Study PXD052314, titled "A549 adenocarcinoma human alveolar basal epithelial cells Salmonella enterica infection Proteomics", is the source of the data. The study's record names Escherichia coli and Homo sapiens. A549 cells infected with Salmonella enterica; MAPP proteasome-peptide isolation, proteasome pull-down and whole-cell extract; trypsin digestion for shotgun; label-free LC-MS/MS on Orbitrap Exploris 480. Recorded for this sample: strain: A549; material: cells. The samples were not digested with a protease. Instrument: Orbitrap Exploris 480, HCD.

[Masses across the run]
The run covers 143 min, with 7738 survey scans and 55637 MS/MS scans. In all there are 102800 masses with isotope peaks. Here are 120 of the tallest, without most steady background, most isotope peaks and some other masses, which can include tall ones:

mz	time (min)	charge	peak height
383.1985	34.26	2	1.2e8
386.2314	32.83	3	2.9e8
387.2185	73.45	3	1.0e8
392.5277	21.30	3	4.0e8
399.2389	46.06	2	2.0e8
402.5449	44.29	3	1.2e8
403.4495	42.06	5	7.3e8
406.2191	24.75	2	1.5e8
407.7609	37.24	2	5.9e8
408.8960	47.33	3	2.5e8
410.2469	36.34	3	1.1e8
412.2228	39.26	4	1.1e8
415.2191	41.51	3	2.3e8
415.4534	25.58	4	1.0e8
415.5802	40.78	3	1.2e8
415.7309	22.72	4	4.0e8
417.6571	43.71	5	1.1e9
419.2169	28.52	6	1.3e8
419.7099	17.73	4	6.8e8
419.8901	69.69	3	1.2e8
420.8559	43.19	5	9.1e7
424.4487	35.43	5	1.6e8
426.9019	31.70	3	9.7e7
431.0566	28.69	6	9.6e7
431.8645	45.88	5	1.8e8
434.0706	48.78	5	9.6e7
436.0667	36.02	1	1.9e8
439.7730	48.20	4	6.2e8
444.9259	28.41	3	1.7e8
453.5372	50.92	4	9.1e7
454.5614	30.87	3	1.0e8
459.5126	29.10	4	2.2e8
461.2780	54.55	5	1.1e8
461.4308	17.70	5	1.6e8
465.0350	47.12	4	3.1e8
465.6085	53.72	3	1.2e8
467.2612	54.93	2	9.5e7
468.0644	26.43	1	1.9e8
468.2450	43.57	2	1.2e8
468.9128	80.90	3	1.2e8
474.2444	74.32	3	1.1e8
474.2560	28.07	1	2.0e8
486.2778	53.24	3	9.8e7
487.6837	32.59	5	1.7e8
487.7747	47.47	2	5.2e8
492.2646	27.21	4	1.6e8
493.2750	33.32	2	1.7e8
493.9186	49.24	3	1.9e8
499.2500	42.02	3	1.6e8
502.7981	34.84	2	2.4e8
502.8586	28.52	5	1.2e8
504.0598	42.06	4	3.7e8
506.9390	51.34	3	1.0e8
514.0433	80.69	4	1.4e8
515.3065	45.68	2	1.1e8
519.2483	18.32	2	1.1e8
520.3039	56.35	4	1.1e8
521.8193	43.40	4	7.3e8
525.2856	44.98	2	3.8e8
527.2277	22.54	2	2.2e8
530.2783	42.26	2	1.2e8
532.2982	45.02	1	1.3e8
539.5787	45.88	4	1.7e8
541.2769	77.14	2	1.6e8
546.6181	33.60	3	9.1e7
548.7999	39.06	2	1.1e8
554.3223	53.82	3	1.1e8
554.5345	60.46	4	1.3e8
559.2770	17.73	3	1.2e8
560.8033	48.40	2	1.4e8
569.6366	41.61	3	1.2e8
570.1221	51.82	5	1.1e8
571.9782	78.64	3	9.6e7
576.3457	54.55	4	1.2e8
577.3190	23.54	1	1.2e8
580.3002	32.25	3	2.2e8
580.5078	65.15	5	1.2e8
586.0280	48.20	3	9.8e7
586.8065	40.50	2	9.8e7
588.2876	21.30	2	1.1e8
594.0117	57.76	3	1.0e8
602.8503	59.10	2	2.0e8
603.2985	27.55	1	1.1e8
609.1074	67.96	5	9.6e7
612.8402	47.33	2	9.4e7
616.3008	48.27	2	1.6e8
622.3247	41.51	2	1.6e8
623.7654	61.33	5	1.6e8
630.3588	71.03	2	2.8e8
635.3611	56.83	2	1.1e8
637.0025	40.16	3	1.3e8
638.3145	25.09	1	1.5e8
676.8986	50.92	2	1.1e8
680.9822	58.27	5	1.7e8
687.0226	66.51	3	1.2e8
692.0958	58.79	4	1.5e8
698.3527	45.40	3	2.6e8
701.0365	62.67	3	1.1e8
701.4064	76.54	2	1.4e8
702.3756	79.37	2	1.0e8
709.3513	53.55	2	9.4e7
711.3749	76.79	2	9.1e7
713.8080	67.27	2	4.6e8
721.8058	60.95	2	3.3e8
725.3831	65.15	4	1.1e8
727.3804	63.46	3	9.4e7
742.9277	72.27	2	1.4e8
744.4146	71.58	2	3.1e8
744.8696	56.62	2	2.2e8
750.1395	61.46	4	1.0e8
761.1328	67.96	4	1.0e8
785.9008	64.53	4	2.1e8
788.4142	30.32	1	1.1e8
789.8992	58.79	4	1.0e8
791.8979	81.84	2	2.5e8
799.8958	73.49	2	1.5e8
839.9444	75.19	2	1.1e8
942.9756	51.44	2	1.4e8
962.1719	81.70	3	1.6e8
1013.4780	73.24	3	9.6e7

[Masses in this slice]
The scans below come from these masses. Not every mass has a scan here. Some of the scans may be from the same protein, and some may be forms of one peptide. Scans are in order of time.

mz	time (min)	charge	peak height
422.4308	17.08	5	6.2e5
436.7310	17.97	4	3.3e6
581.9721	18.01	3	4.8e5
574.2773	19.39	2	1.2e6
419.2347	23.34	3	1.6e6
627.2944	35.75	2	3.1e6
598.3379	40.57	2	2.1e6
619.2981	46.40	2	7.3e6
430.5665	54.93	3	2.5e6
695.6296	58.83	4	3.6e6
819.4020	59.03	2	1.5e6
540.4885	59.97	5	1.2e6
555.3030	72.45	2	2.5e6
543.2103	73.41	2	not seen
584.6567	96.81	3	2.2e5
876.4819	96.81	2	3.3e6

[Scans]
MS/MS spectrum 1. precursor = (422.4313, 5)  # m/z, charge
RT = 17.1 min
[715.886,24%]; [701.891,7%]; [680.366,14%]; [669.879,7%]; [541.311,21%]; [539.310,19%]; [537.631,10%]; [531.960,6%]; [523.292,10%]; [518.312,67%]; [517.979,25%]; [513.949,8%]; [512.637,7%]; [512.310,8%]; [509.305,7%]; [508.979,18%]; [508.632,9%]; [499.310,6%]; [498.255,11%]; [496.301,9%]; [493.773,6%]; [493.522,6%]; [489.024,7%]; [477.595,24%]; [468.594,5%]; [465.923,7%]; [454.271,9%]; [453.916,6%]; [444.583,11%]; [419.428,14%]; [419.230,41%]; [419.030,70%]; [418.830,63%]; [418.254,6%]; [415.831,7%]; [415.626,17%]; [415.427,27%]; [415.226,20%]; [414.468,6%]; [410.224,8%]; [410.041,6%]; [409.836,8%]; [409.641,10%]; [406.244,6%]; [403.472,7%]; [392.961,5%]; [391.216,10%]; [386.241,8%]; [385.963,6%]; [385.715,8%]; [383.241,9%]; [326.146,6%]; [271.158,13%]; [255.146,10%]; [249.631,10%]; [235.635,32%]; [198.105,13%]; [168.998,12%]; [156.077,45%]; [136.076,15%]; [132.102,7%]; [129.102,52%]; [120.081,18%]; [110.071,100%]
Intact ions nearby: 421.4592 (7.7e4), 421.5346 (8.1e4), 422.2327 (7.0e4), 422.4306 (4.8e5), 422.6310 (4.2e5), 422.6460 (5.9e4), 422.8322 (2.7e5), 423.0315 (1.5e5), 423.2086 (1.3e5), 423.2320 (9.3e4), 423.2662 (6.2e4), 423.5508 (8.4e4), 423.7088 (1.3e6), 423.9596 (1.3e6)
Peak identities: y1 +H 156.077 | y2 +V 255.146 | y3 +K 383.241 | y4 +A 454.271 | y5 +S 541.311 | y5²⁺ 271.158 | y12³⁺ 465.923 | y14³⁺ +SK 537.631 | b4 498.255 | b4²⁺ 249.631 | b11²⁺ 680.366 | b11³⁺ 453.916 | b12²⁺ +A 715.886 | b12³⁺ 477.595 | y5-H2O 523.292 | precursor-H2O⁵⁺ 418.830 | precursor-NH3⁵⁺ 419.030 | internal SAKV 386.241 | Imm-H 110.071 | Imm-F 120.081 | precursor-NH3⁵⁺ 13C 419.230 | precursor-NH3⁵⁺ 13C2 419.428
Match: FRGHSKTREFLAHSAKVH (almost certain)
Protein: THO complex subunit 3 (THOC3, Q96J01)

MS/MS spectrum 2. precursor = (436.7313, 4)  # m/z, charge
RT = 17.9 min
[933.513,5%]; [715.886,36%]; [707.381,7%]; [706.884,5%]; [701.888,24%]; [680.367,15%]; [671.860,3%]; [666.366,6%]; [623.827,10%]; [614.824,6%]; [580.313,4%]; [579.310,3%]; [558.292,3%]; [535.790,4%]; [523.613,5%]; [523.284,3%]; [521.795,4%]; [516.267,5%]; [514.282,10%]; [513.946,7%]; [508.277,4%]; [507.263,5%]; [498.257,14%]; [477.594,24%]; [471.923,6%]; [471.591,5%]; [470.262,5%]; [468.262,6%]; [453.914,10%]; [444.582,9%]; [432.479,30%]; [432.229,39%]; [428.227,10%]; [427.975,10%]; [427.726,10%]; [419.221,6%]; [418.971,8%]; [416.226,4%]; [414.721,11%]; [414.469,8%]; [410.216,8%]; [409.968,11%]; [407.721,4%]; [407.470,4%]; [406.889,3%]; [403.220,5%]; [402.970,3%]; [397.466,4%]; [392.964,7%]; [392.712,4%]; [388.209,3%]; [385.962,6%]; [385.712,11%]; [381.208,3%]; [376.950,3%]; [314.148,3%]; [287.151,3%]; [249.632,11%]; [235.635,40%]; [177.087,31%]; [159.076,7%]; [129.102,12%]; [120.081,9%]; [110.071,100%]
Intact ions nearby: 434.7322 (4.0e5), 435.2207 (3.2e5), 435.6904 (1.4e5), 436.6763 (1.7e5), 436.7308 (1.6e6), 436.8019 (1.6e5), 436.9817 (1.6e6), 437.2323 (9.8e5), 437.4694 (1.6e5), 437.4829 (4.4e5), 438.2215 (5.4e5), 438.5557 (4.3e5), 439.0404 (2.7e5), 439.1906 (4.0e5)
Against scan 1, the neutral mass is about 364.22 Da lighter. Shared peaks include scan 1's b4, b4²⁺, b11²⁺, b11³⁺, b12²⁺ and b12³⁺. Moved by the same mass: that scan's y5 to 177.087 (y2 here).
Peak identities: y2 +SA 177.087 | y3 +H 314.148 | y9²⁺ 516.267 | y10²⁺ +K 580.313 | b4 498.257 | b4²⁺ 249.632 | b7²⁺ +SKT 407.721 | b10²⁺ +REF 623.827 | b11²⁺ +L 680.367 | b11³⁺ 453.914 | b12²⁺ +A 715.886 | b12³⁺ 477.594 | b13³⁺ +H 523.284 | y2-H2O 159.076 | y9-H2O²⁺ 507.263 | b2-NH3 287.151 | b10-H2O²⁺ 614.824 | b11-NH3²⁺ 671.860 | b12-H2O²⁺ 706.884 | b12-NH3²⁺ 707.381 | a4 470.262 | precursor-H2O⁴⁺ 432.229 | precursor-NH3⁴⁺ 432.479 | internal GHSK 410.216 | Imm-H 110.071 | Imm-F 120.081
Match: FRGHSKTREFLAHSA (almost certain)
Protein: THO complex subunit 3 (THOC3, Q96J01)

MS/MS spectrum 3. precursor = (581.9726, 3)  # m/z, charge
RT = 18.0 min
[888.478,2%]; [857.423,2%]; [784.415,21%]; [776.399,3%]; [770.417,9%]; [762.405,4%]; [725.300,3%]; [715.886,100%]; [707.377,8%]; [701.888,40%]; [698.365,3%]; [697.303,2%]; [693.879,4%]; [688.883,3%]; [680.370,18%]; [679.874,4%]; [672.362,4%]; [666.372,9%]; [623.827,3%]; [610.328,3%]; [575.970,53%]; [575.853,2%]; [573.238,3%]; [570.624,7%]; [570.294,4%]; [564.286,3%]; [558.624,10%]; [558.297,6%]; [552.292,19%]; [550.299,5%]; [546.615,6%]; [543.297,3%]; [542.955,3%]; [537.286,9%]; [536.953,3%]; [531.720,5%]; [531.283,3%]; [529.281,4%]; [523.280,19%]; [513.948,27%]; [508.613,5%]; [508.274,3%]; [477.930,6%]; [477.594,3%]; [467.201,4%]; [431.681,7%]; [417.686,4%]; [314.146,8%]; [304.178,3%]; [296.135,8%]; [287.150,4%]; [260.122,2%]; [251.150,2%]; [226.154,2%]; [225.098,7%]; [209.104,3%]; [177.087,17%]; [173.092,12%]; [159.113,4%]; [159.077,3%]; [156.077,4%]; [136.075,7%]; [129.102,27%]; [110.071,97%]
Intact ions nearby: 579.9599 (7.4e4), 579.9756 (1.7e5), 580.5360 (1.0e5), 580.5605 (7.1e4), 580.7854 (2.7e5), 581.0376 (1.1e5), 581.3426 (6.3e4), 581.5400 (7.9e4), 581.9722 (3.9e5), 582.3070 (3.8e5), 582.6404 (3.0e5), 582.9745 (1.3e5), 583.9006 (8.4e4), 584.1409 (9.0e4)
Same neutral mass as scan 2, in a different charge state and at about the same time. The peaks in common include that scan's b10²⁺, b11²⁺, b12²⁺, y2 and y3.
Peak identities: y2 +SA 177.087 | y3 +H 314.146 | b2 +FR 304.178 | b9²⁺ 550.299 | b10²⁺ +F 623.827 | b11²⁺ +L 680.370 | b12²⁺ +A 715.886 | b13²⁺ +H 784.415 | y2-H2O 159.077 | y3-H2O 296.135 | b2-NH3 287.150 | b12-NH3²⁺ 707.377 | precursor-H2O³⁺ 575.970 | internal AH 209.104 | internal HS 225.098 | Imm-H 110.071
Match: FRGHSKTREFLAHSA (highly likely)
Protein: THO complex subunit 3 (THOC3, Q96J01)

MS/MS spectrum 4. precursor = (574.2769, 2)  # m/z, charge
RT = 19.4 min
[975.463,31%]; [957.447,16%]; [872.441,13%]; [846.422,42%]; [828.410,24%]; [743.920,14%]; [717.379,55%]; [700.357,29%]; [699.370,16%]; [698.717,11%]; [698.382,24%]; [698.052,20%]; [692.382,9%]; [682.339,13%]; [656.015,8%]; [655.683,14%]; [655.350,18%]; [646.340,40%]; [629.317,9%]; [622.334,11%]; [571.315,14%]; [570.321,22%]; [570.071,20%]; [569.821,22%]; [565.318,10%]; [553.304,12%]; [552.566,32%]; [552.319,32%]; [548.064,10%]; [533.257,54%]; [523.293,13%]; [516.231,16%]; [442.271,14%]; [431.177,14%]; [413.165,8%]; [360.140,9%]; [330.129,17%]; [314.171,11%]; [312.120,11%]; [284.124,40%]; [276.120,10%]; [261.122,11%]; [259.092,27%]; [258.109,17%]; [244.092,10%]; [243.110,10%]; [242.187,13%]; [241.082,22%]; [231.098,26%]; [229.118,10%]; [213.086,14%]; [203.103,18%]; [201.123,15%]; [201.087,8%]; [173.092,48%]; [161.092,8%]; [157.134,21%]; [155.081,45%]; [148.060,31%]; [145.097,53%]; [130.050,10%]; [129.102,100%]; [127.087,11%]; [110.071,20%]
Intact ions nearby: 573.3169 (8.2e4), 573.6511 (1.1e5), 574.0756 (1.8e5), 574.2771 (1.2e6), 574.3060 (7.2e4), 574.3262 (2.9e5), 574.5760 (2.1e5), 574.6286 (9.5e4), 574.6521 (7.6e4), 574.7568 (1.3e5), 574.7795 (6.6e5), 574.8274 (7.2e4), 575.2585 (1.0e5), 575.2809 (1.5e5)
Peak identities: y1 +E 148.060 | y2 +Q 276.120 | y4 +KE 533.257 | y5 +L 646.340 | y6 +A 717.379 | y7 +E 846.422 | y8 +E 975.463 | b2 +AT 173.092 | b4 +EE 431.177 | b8 872.441 | y1-H2O 130.050 | y2-H2O 258.109 | y2-NH3 259.092 | y4-NH3 516.231 | y5-NH3 629.317 | y6-H2O 699.370 | y6-NH3 700.357 | y7-H2O 828.410 | y8-H2O 957.447 | b2-H2O 155.081 | b3-H2O 284.124 | b4-H2O 413.165 | a2 145.097 | internal EA 201.087 | internal TE-CO 203.103 | internal TE-H2O 213.086 | internal TE 231.098 | internal LK 242.187 | internal EEA-H2O 312.120 | internal EAL 314.171 | internal EEA 330.129 | internal TEE 360.140
Match: ATEEALKEQE (almost certain)
Protein: Ubiquitin-conjugating enzyme E2 H (UBE2H, P62256)

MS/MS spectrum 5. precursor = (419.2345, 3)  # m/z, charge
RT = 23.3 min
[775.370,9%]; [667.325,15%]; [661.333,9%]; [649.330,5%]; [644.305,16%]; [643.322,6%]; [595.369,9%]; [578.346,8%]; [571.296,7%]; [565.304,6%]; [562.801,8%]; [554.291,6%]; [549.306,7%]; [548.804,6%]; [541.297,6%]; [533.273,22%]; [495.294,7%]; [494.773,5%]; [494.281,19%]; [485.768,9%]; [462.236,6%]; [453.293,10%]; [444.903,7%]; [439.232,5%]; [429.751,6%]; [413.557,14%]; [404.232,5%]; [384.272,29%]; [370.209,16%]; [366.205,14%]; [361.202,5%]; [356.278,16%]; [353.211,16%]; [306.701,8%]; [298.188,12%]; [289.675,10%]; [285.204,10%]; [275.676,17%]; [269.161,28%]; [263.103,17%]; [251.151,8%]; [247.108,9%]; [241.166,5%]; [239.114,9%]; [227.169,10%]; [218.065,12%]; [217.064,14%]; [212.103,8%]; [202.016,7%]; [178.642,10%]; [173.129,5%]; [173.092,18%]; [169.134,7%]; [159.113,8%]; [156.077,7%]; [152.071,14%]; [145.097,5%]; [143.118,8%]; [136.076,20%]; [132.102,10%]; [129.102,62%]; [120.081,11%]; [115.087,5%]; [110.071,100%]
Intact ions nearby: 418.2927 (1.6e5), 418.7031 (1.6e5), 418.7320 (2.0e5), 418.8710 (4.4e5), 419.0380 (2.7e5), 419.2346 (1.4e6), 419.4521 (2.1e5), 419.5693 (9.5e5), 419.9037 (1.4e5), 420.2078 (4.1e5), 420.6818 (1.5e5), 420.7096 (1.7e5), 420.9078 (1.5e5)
Peak identities: y1 +L 132.102 | y2 +H 269.161 | y3 +T 370.209 | y4 +Y 533.273 | y5 +Q 661.333 | y6 +N 775.370 | b2 +RK 285.204 | b3 +V 384.272 | b4²⁺ +P 241.166 | b5 +N 595.369 | b5²⁺ 298.188 | b9²⁺ 562.801 | y2-H2O 251.151 | y5-H2O 643.322 | y5-NH3 644.305 | y9-H2O²⁺ 541.297 | b5-NH3 578.346 | b5-NH3²⁺ 289.675 | b6-H2O²⁺ 353.211 | b9-NH3²⁺ 554.291 | a3 356.278 | precursor-NH3³⁺ 413.557 | internal PN 212.103 | internal TH 239.114 | internal VPNQ 439.232 | Imm-H 110.071 | Imm-Y 136.076
Match: RKVPNQYTHL (almost certain)
Protein: Rab3 GTPase-activating protein catalytic subunit (RAB3GAP1, Q15042)

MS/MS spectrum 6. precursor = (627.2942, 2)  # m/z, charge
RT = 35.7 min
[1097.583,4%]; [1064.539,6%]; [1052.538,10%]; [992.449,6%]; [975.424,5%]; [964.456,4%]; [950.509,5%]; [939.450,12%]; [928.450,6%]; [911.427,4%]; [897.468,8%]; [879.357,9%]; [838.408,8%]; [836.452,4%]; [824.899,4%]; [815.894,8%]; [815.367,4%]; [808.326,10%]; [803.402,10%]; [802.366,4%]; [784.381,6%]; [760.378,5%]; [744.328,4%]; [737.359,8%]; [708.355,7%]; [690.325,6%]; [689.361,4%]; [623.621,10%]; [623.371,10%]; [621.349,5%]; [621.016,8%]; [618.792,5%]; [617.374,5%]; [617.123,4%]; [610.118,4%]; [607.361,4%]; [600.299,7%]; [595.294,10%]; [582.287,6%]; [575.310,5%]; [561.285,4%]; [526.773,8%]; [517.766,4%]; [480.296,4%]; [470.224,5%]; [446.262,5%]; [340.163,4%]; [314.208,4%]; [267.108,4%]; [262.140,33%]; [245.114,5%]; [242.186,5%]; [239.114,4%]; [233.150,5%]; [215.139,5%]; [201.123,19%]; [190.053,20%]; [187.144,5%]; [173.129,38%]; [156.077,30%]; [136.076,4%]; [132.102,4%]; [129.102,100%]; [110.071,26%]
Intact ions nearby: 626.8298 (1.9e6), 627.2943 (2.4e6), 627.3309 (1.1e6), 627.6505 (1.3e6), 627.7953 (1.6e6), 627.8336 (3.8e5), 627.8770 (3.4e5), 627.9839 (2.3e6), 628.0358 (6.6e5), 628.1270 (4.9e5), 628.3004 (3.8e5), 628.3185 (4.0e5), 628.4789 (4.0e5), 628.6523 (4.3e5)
Peak identities: y2 +KD 262.140 | y4 +AL 446.262 | y5 +D 561.285 | y6 +F 708.355 | y7 +K 836.452 | y8 +N 950.509 | y9 +N 1064.539 | b1 +(ac)-M(ox) 190.053 | b6 808.326 | b7 +A 879.357 | b8 +L 992.449 | y2-NH3 245.114 | b6-CH4SO 744.328 | b7-CH4SO 815.367 | b8-CH4SO 928.450 | b8-NH3 975.424 | a8 964.456 | precursor-CH4SO²⁺ 595.294 | precursor-NH3²⁺ 618.792
Match: (ac)-M(ox)NNKFDALKD (almost certain)
Protein: Eukaryotic translation initiation factor 4E type 2 (EIF4E2, O60573)

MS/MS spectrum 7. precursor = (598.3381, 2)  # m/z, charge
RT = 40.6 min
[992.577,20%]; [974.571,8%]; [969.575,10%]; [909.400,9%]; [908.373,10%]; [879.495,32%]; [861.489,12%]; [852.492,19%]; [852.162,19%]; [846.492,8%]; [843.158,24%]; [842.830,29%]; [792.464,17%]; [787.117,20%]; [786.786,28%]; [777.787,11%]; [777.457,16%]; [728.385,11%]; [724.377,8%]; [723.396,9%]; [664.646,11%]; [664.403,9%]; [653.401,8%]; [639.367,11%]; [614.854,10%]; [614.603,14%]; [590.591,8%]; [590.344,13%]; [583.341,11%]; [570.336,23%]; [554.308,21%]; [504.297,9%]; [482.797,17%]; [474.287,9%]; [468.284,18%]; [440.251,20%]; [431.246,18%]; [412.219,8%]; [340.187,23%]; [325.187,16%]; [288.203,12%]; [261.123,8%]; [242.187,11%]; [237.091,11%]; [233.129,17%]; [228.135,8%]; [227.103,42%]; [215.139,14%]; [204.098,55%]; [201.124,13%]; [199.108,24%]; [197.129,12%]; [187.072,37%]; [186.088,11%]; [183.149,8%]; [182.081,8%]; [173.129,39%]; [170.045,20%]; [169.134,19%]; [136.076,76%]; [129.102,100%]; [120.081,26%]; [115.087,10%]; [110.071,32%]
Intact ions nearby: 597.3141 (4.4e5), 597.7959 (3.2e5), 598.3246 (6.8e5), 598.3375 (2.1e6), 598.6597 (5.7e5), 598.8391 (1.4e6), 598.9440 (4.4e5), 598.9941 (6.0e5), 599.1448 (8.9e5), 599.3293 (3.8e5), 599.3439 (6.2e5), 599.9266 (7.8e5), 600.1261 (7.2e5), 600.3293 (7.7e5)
Peak identities: y2 +NA 204.098 | y9 969.575 | b2 +PE 227.103 | b3 +L 340.187 | b4 +K 468.284 | b6 +PV 664.403 | b7 +Q 792.464 | b8 +S 879.495 | b8²⁺ 440.251 | b9 +I 992.577 | y2-H2O 186.088 | y2-NH3 187.072 | b8-H2O 861.489 | b8-H2O²⁺ 431.246 | b9-H2O 974.571 | a2 199.108 | internal PVQ 325.187 | internal PVQS 412.219
Match: PELKPVQSINA (almost certain)
Protein: THO complex subunit 3 (THOC3, Q96J01)

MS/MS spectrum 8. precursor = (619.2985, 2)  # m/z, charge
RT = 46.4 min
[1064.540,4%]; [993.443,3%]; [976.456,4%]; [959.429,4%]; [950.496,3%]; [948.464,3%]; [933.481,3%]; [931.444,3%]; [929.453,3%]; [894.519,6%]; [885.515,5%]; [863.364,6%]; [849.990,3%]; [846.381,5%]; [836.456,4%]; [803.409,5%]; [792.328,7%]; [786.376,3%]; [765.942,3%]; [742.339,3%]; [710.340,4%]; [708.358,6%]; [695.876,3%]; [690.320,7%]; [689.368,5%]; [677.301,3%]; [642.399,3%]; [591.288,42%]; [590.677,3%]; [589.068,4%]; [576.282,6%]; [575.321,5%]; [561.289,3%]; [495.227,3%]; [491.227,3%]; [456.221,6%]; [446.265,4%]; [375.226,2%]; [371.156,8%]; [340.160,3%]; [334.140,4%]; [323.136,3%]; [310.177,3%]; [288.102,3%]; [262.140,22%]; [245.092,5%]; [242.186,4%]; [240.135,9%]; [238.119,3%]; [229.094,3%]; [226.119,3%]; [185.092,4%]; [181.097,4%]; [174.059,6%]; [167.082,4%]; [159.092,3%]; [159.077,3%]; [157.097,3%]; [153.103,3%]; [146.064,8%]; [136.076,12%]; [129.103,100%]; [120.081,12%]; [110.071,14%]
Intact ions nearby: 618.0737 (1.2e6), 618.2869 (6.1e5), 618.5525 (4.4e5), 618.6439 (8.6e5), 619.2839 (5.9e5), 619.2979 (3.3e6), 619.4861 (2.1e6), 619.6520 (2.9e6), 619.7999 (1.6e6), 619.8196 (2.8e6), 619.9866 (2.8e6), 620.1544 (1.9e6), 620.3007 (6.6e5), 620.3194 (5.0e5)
Compared with scan 6, the neutral mass is about 15.99 Da lighter. Shared peaks include scan 6's y2, y4, y5, y6, y7, y8 and y9. Moved by the same mass: that scan's b1 to 174.059, b6 to 792.328, b8 to 976.456.
Peak identities: y2 +KD 262.140 | y3 +L 375.226 | y4 +A 446.265 | y5 +D 561.289 | y6 +F 708.358 | y7 +K 836.456 | y8 +N 950.496 | y9 +N 1064.540 | b1 +(ac)-M 174.059 | b2 +N 288.102 | b6 792.328 | b8 +AL 976.456 | b8-NH3 959.429 | a1 146.064 | a8 948.464 | internal FDA 334.140 | Imm-F 120.081
Match: (ac)-MNNKFDALKD (almost certain)
Protein: Eukaryotic translation initiation factor 4E type 2 (EIF4E2, O60573)

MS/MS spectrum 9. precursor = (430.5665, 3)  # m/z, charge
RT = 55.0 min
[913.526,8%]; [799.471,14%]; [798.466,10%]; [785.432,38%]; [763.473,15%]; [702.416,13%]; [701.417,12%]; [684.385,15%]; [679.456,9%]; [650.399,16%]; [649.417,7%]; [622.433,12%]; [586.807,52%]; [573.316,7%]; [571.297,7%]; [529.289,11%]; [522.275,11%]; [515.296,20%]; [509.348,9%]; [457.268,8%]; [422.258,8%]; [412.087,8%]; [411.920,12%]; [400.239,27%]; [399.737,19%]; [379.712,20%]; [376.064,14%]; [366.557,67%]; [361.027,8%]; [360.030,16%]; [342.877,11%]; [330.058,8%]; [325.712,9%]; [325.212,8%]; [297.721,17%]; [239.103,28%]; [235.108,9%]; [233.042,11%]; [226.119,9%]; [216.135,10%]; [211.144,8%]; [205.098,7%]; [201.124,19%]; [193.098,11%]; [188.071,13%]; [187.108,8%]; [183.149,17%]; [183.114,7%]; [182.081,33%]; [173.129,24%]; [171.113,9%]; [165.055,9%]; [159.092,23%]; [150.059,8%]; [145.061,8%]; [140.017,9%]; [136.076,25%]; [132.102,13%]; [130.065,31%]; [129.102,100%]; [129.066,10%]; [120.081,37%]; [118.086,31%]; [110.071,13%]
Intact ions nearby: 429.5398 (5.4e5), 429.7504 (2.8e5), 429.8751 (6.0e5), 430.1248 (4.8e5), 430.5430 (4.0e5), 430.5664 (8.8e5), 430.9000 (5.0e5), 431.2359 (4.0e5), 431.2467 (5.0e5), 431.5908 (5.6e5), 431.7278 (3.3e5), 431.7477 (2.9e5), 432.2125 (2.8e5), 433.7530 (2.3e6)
Peak identities: y1 +V 118.086 | y9²⁺ 573.316 | b2 +SG 145.061 | b7²⁺ 379.712 | b9²⁺ +IW 529.289 | b10²⁺ +D 586.807 | Imm-W 159.092
Match: SGDKTIRIWDV (highly likely)
Protein: THO complex subunit 3 (THOC3, Q96J01)

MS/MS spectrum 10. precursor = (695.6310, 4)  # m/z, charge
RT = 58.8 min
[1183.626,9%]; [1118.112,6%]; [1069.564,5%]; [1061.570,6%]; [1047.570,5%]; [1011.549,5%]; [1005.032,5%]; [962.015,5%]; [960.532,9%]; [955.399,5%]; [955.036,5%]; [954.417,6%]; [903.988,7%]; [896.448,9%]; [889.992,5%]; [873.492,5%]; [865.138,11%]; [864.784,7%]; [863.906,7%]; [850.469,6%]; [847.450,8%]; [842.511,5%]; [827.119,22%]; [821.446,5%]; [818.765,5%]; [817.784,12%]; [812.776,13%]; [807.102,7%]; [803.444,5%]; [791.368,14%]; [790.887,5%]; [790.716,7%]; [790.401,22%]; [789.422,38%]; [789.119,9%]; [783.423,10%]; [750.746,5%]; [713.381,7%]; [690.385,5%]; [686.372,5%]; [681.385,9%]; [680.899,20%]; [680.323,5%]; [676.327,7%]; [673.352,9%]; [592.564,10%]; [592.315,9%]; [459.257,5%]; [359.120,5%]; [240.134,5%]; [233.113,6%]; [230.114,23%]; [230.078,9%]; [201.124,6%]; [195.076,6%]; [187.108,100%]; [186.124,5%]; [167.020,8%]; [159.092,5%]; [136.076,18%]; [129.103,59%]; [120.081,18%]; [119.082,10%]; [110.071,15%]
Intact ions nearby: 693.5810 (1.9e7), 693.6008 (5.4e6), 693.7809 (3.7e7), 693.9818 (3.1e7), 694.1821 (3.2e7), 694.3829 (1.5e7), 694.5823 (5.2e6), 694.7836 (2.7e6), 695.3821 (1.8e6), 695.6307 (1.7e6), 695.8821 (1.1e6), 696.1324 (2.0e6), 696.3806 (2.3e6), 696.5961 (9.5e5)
Peak identities: y10 1183.626 | y10²⁺ 592.315 | y12²⁺ +EL 713.381 | b3²⁺ +LRT 186.124 | y15-H2O²⁺ 847.450 | Imm-F 120.081
Match: LRTLADRLEGTKELLSSDMKKDFI (about even)
Protein: Ribosomal oxygenase 2 (RIOX2, Q8IUF8), if the peptide is right

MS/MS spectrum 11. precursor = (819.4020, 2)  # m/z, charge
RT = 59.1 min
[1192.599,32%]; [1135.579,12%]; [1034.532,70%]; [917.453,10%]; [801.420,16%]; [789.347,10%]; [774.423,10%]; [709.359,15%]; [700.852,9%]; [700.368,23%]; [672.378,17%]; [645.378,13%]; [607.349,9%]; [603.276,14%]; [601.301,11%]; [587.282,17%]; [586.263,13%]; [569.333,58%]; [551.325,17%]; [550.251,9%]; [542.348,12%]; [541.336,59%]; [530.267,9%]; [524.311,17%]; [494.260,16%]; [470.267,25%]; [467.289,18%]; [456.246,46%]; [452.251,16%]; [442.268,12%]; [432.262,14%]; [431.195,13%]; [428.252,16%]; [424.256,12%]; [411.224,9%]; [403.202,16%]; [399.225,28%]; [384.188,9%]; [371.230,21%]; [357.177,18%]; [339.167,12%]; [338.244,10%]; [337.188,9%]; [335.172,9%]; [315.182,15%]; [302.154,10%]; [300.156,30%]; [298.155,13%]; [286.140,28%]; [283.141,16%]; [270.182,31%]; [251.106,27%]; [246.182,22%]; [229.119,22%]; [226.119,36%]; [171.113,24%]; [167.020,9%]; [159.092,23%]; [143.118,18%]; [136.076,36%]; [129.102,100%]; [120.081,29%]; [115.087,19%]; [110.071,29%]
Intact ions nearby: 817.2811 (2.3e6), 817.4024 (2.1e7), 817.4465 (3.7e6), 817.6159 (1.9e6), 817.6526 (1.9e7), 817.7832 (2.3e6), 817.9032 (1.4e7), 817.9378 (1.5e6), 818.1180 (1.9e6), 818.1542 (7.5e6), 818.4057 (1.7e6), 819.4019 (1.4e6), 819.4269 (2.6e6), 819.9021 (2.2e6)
Peak identities: y2 +KV 246.182 | y3 +W 432.262 | y6 +GGV 645.378 | y7 +E 774.423 | y9 +PY 1034.532 | y10 +T 1135.579 | y11 +G 1192.599 | y13²⁺ +PQ 709.359 | y13-NH3²⁺ 700.852 | b6-H2O 586.263 | Imm-Y 136.076 | Imm-W 159.092
Match: YGPQGTPYEGGVWKV (almost certain)
Protein: Ubiquitin-conjugating enzyme E2 H (UBE2H, P62256)

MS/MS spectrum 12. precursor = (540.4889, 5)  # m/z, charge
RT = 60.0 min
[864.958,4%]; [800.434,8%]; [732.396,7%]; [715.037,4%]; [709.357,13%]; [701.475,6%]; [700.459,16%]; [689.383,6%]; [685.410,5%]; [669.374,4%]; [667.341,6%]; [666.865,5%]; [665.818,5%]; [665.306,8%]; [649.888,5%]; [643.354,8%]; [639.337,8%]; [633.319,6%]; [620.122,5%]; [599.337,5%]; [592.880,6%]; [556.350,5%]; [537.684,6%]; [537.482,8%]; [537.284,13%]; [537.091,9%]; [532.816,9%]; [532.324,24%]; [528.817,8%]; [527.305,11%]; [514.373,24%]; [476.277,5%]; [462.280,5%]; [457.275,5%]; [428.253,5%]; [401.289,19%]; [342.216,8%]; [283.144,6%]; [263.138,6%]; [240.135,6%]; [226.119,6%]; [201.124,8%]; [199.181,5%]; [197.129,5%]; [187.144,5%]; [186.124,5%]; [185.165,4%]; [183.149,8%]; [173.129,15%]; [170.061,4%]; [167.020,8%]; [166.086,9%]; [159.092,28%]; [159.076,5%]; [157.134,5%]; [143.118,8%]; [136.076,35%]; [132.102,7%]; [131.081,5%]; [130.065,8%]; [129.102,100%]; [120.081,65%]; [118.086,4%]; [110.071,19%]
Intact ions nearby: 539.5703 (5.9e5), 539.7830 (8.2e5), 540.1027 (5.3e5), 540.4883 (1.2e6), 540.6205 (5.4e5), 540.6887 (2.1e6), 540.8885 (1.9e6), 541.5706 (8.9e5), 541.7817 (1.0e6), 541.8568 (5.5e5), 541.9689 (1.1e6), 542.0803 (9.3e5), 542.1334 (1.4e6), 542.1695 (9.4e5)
Peak identities: y1 +L 132.102 | y3 +IR 401.289 | y4 +I 514.373 | y5 +W 700.459 | y9²⁺ 528.817 | y11²⁺ +NK 649.888 | y12²⁺ +A 685.410 | y12³⁺ 457.275 | y14²⁺ +DD 800.434 | y15²⁺ +E 864.958 | y18³⁺ +PMW 715.037 | b4 428.253 | b5 +K 556.350 | b11²⁺ 665.306 | y5-NH3²⁺ 342.216 | b2-H2O 240.135 | precursor-NH3⁵⁺ 537.091 | Imm-W 159.092
Match: KEGIKPMWEDDANKNGGKWIIRL (almost certain)
Protein: Eukaryotic translation initiation factor 4E type 2 (EIF4E2, O60573)

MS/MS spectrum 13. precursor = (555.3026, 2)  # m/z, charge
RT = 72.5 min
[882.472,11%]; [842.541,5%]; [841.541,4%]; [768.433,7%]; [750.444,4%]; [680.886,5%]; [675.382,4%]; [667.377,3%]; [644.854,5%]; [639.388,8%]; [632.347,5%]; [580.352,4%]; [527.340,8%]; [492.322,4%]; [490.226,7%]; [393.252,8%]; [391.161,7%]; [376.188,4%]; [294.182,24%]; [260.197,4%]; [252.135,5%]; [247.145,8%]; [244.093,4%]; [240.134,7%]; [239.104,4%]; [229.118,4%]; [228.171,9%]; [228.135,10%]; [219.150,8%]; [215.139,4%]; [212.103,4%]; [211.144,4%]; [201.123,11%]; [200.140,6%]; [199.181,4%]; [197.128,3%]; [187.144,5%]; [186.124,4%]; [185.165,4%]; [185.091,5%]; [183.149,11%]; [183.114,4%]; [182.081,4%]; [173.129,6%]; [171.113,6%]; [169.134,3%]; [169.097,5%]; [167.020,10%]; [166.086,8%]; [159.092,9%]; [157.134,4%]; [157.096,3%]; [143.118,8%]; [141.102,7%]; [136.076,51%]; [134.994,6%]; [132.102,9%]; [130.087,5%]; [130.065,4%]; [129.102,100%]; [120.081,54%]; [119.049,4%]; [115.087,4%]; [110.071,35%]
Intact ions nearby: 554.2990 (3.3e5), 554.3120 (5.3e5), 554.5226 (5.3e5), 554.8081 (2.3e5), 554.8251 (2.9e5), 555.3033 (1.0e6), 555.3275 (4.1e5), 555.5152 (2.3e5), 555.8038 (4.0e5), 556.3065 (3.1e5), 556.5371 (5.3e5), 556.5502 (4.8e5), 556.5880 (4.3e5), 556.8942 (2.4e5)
Peak identities: y1 +F 166.086 | y2 +K 294.182 | y3 +V 393.252 | y4 +V 492.322 | y5 +F 639.388 | y6 +E 768.433 | y7 +N 882.472 | b3 +GGL 228.135 | a3 200.140 | internal EFV 376.188 | internal NEF 391.161 | Imm-F 120.081
Match: GGLNEFVVKF (almost certain)
Protein: Ubiquitin-conjugating enzyme E2 H (UBE2H, P62256)

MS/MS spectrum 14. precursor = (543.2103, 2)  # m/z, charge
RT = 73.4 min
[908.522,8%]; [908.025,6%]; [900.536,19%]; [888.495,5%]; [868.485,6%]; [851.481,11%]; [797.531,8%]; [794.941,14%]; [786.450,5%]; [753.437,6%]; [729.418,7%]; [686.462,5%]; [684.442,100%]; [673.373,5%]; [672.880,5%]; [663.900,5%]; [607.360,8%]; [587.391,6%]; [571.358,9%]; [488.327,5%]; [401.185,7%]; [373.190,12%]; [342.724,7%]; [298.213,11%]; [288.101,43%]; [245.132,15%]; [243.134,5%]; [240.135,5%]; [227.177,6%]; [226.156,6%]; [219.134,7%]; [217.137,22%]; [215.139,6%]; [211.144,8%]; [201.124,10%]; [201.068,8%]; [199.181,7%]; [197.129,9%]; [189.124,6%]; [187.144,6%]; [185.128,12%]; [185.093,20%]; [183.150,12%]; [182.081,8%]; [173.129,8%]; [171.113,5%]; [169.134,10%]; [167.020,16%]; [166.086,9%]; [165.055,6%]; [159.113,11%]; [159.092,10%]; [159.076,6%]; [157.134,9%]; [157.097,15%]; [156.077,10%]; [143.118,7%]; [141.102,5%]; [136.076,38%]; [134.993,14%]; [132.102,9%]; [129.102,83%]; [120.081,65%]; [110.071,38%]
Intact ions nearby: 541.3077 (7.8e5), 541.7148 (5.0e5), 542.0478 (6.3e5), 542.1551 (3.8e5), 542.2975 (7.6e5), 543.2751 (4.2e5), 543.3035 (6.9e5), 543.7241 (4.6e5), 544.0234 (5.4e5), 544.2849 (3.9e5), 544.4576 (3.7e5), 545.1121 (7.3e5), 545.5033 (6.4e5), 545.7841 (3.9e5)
Peak identities: no ion series assigned
Match: none found

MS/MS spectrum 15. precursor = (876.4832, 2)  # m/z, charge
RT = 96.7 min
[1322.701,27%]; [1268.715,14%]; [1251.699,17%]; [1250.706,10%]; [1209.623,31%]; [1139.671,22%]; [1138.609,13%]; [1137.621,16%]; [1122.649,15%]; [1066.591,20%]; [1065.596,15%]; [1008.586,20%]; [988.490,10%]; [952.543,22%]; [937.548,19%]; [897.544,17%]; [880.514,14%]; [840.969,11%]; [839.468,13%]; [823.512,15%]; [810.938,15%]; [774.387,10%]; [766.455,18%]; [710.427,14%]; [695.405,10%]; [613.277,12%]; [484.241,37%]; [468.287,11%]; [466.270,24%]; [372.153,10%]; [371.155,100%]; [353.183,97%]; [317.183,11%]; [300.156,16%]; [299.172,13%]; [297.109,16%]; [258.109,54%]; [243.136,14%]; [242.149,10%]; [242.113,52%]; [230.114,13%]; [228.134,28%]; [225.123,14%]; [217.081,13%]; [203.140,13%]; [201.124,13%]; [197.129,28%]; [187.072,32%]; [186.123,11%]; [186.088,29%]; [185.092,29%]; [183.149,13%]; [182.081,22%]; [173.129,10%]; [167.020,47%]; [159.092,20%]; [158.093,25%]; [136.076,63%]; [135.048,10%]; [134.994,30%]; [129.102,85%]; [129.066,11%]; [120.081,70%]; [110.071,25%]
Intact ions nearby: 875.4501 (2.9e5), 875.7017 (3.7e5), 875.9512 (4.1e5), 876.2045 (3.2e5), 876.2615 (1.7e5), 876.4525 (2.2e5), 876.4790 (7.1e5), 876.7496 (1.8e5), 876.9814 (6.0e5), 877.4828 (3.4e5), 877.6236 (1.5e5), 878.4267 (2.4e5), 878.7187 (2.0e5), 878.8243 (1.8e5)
Peak identities: y2 +AL 203.140 | y3 +N 317.183 | y9 897.544 | y12 +GGK 1139.671 | y13 +E 1268.715 | b2 +(ac)-AA 185.092 | b3 +G 242.113 | b4 +E 371.155 | b5 +L 484.241 | b6 +E 613.277 | b13 1209.623 | b14 +L 1322.701 | b17²⁺ +LNA 810.938 | y3-H2O 299.172 | y3-NH3 300.156 | y9-NH3 880.514 | y12-NH3 1122.649 | y13-H2O 1250.706 | y13-NH3 1251.699 | internal AGE 258.109
Match: (ac)-AAGELEGGKPLSGLLNAL (almost certain)
Protein: COMM domain-containing protein 1 (COMMD1, Q8N668)

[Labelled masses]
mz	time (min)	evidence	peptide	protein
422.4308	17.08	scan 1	FRGHSKTREFLAHSAKVH	THOC3
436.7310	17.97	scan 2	FRGHSKTREFLAHSA	THOC3
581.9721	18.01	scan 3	FRGHSKTREFLAHSA	THOC3
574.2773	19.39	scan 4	ATEEALKEQE	UBE2H
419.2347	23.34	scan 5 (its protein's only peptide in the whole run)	RKVPNQYTHL	RAB3GAP1 (rests on one peptide)
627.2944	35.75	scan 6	(ac)-M(ox)NNKFDALKD	EIF4E2
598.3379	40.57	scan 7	PELKPVQSINA	THOC3
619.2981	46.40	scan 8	(ac)-MNNKFDALKD	EIF4E2
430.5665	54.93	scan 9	SGDKTIRIWDV	THOC3
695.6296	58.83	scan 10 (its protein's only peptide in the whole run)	LRTLADRLEGTKELLSSDMKKDFI (only a guess)	RIOX2, if the peptide is right (rests on one peptide)
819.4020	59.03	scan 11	YGPQGTPYEGGVWKV	UBE2H
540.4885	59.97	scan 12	KEGIKPMWEDDANKNGGKWIIRL	EIF4E2
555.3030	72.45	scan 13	GGLNEFVVKF	UBE2H
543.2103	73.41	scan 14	not assigned	-
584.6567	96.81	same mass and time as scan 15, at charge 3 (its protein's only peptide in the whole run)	(ac)-AAGELEGGKPLSGLLNAL	COMMD1 (rests on one peptide)
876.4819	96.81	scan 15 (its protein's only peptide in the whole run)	(ac)-AAGELEGGKPLSGLLNAL	COMMD1 (rests on one peptide)

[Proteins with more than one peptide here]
- Scans 1, 2, 3, 7 and 9: 4 peptides of THO complex subunit 3 (THOC3, Q96J01). These scans cover residues 42-59, 119-129 and 212-222 of its 351 residues.
- Scans 4, 11 and 13: 3 peptides of Ubiquitin-conjugating enzyme E2 H (UBE2H, P62256). These scans cover residues 29-53 and 149-158 of its 183 residues.
- Scans 6, 8 and 12: 2 peptides of Eukaryotic translation initiation factor 4E type 2 (EIF4E2, O60573). These scans cover residues 1-10 and 117-139 of its 245 residues.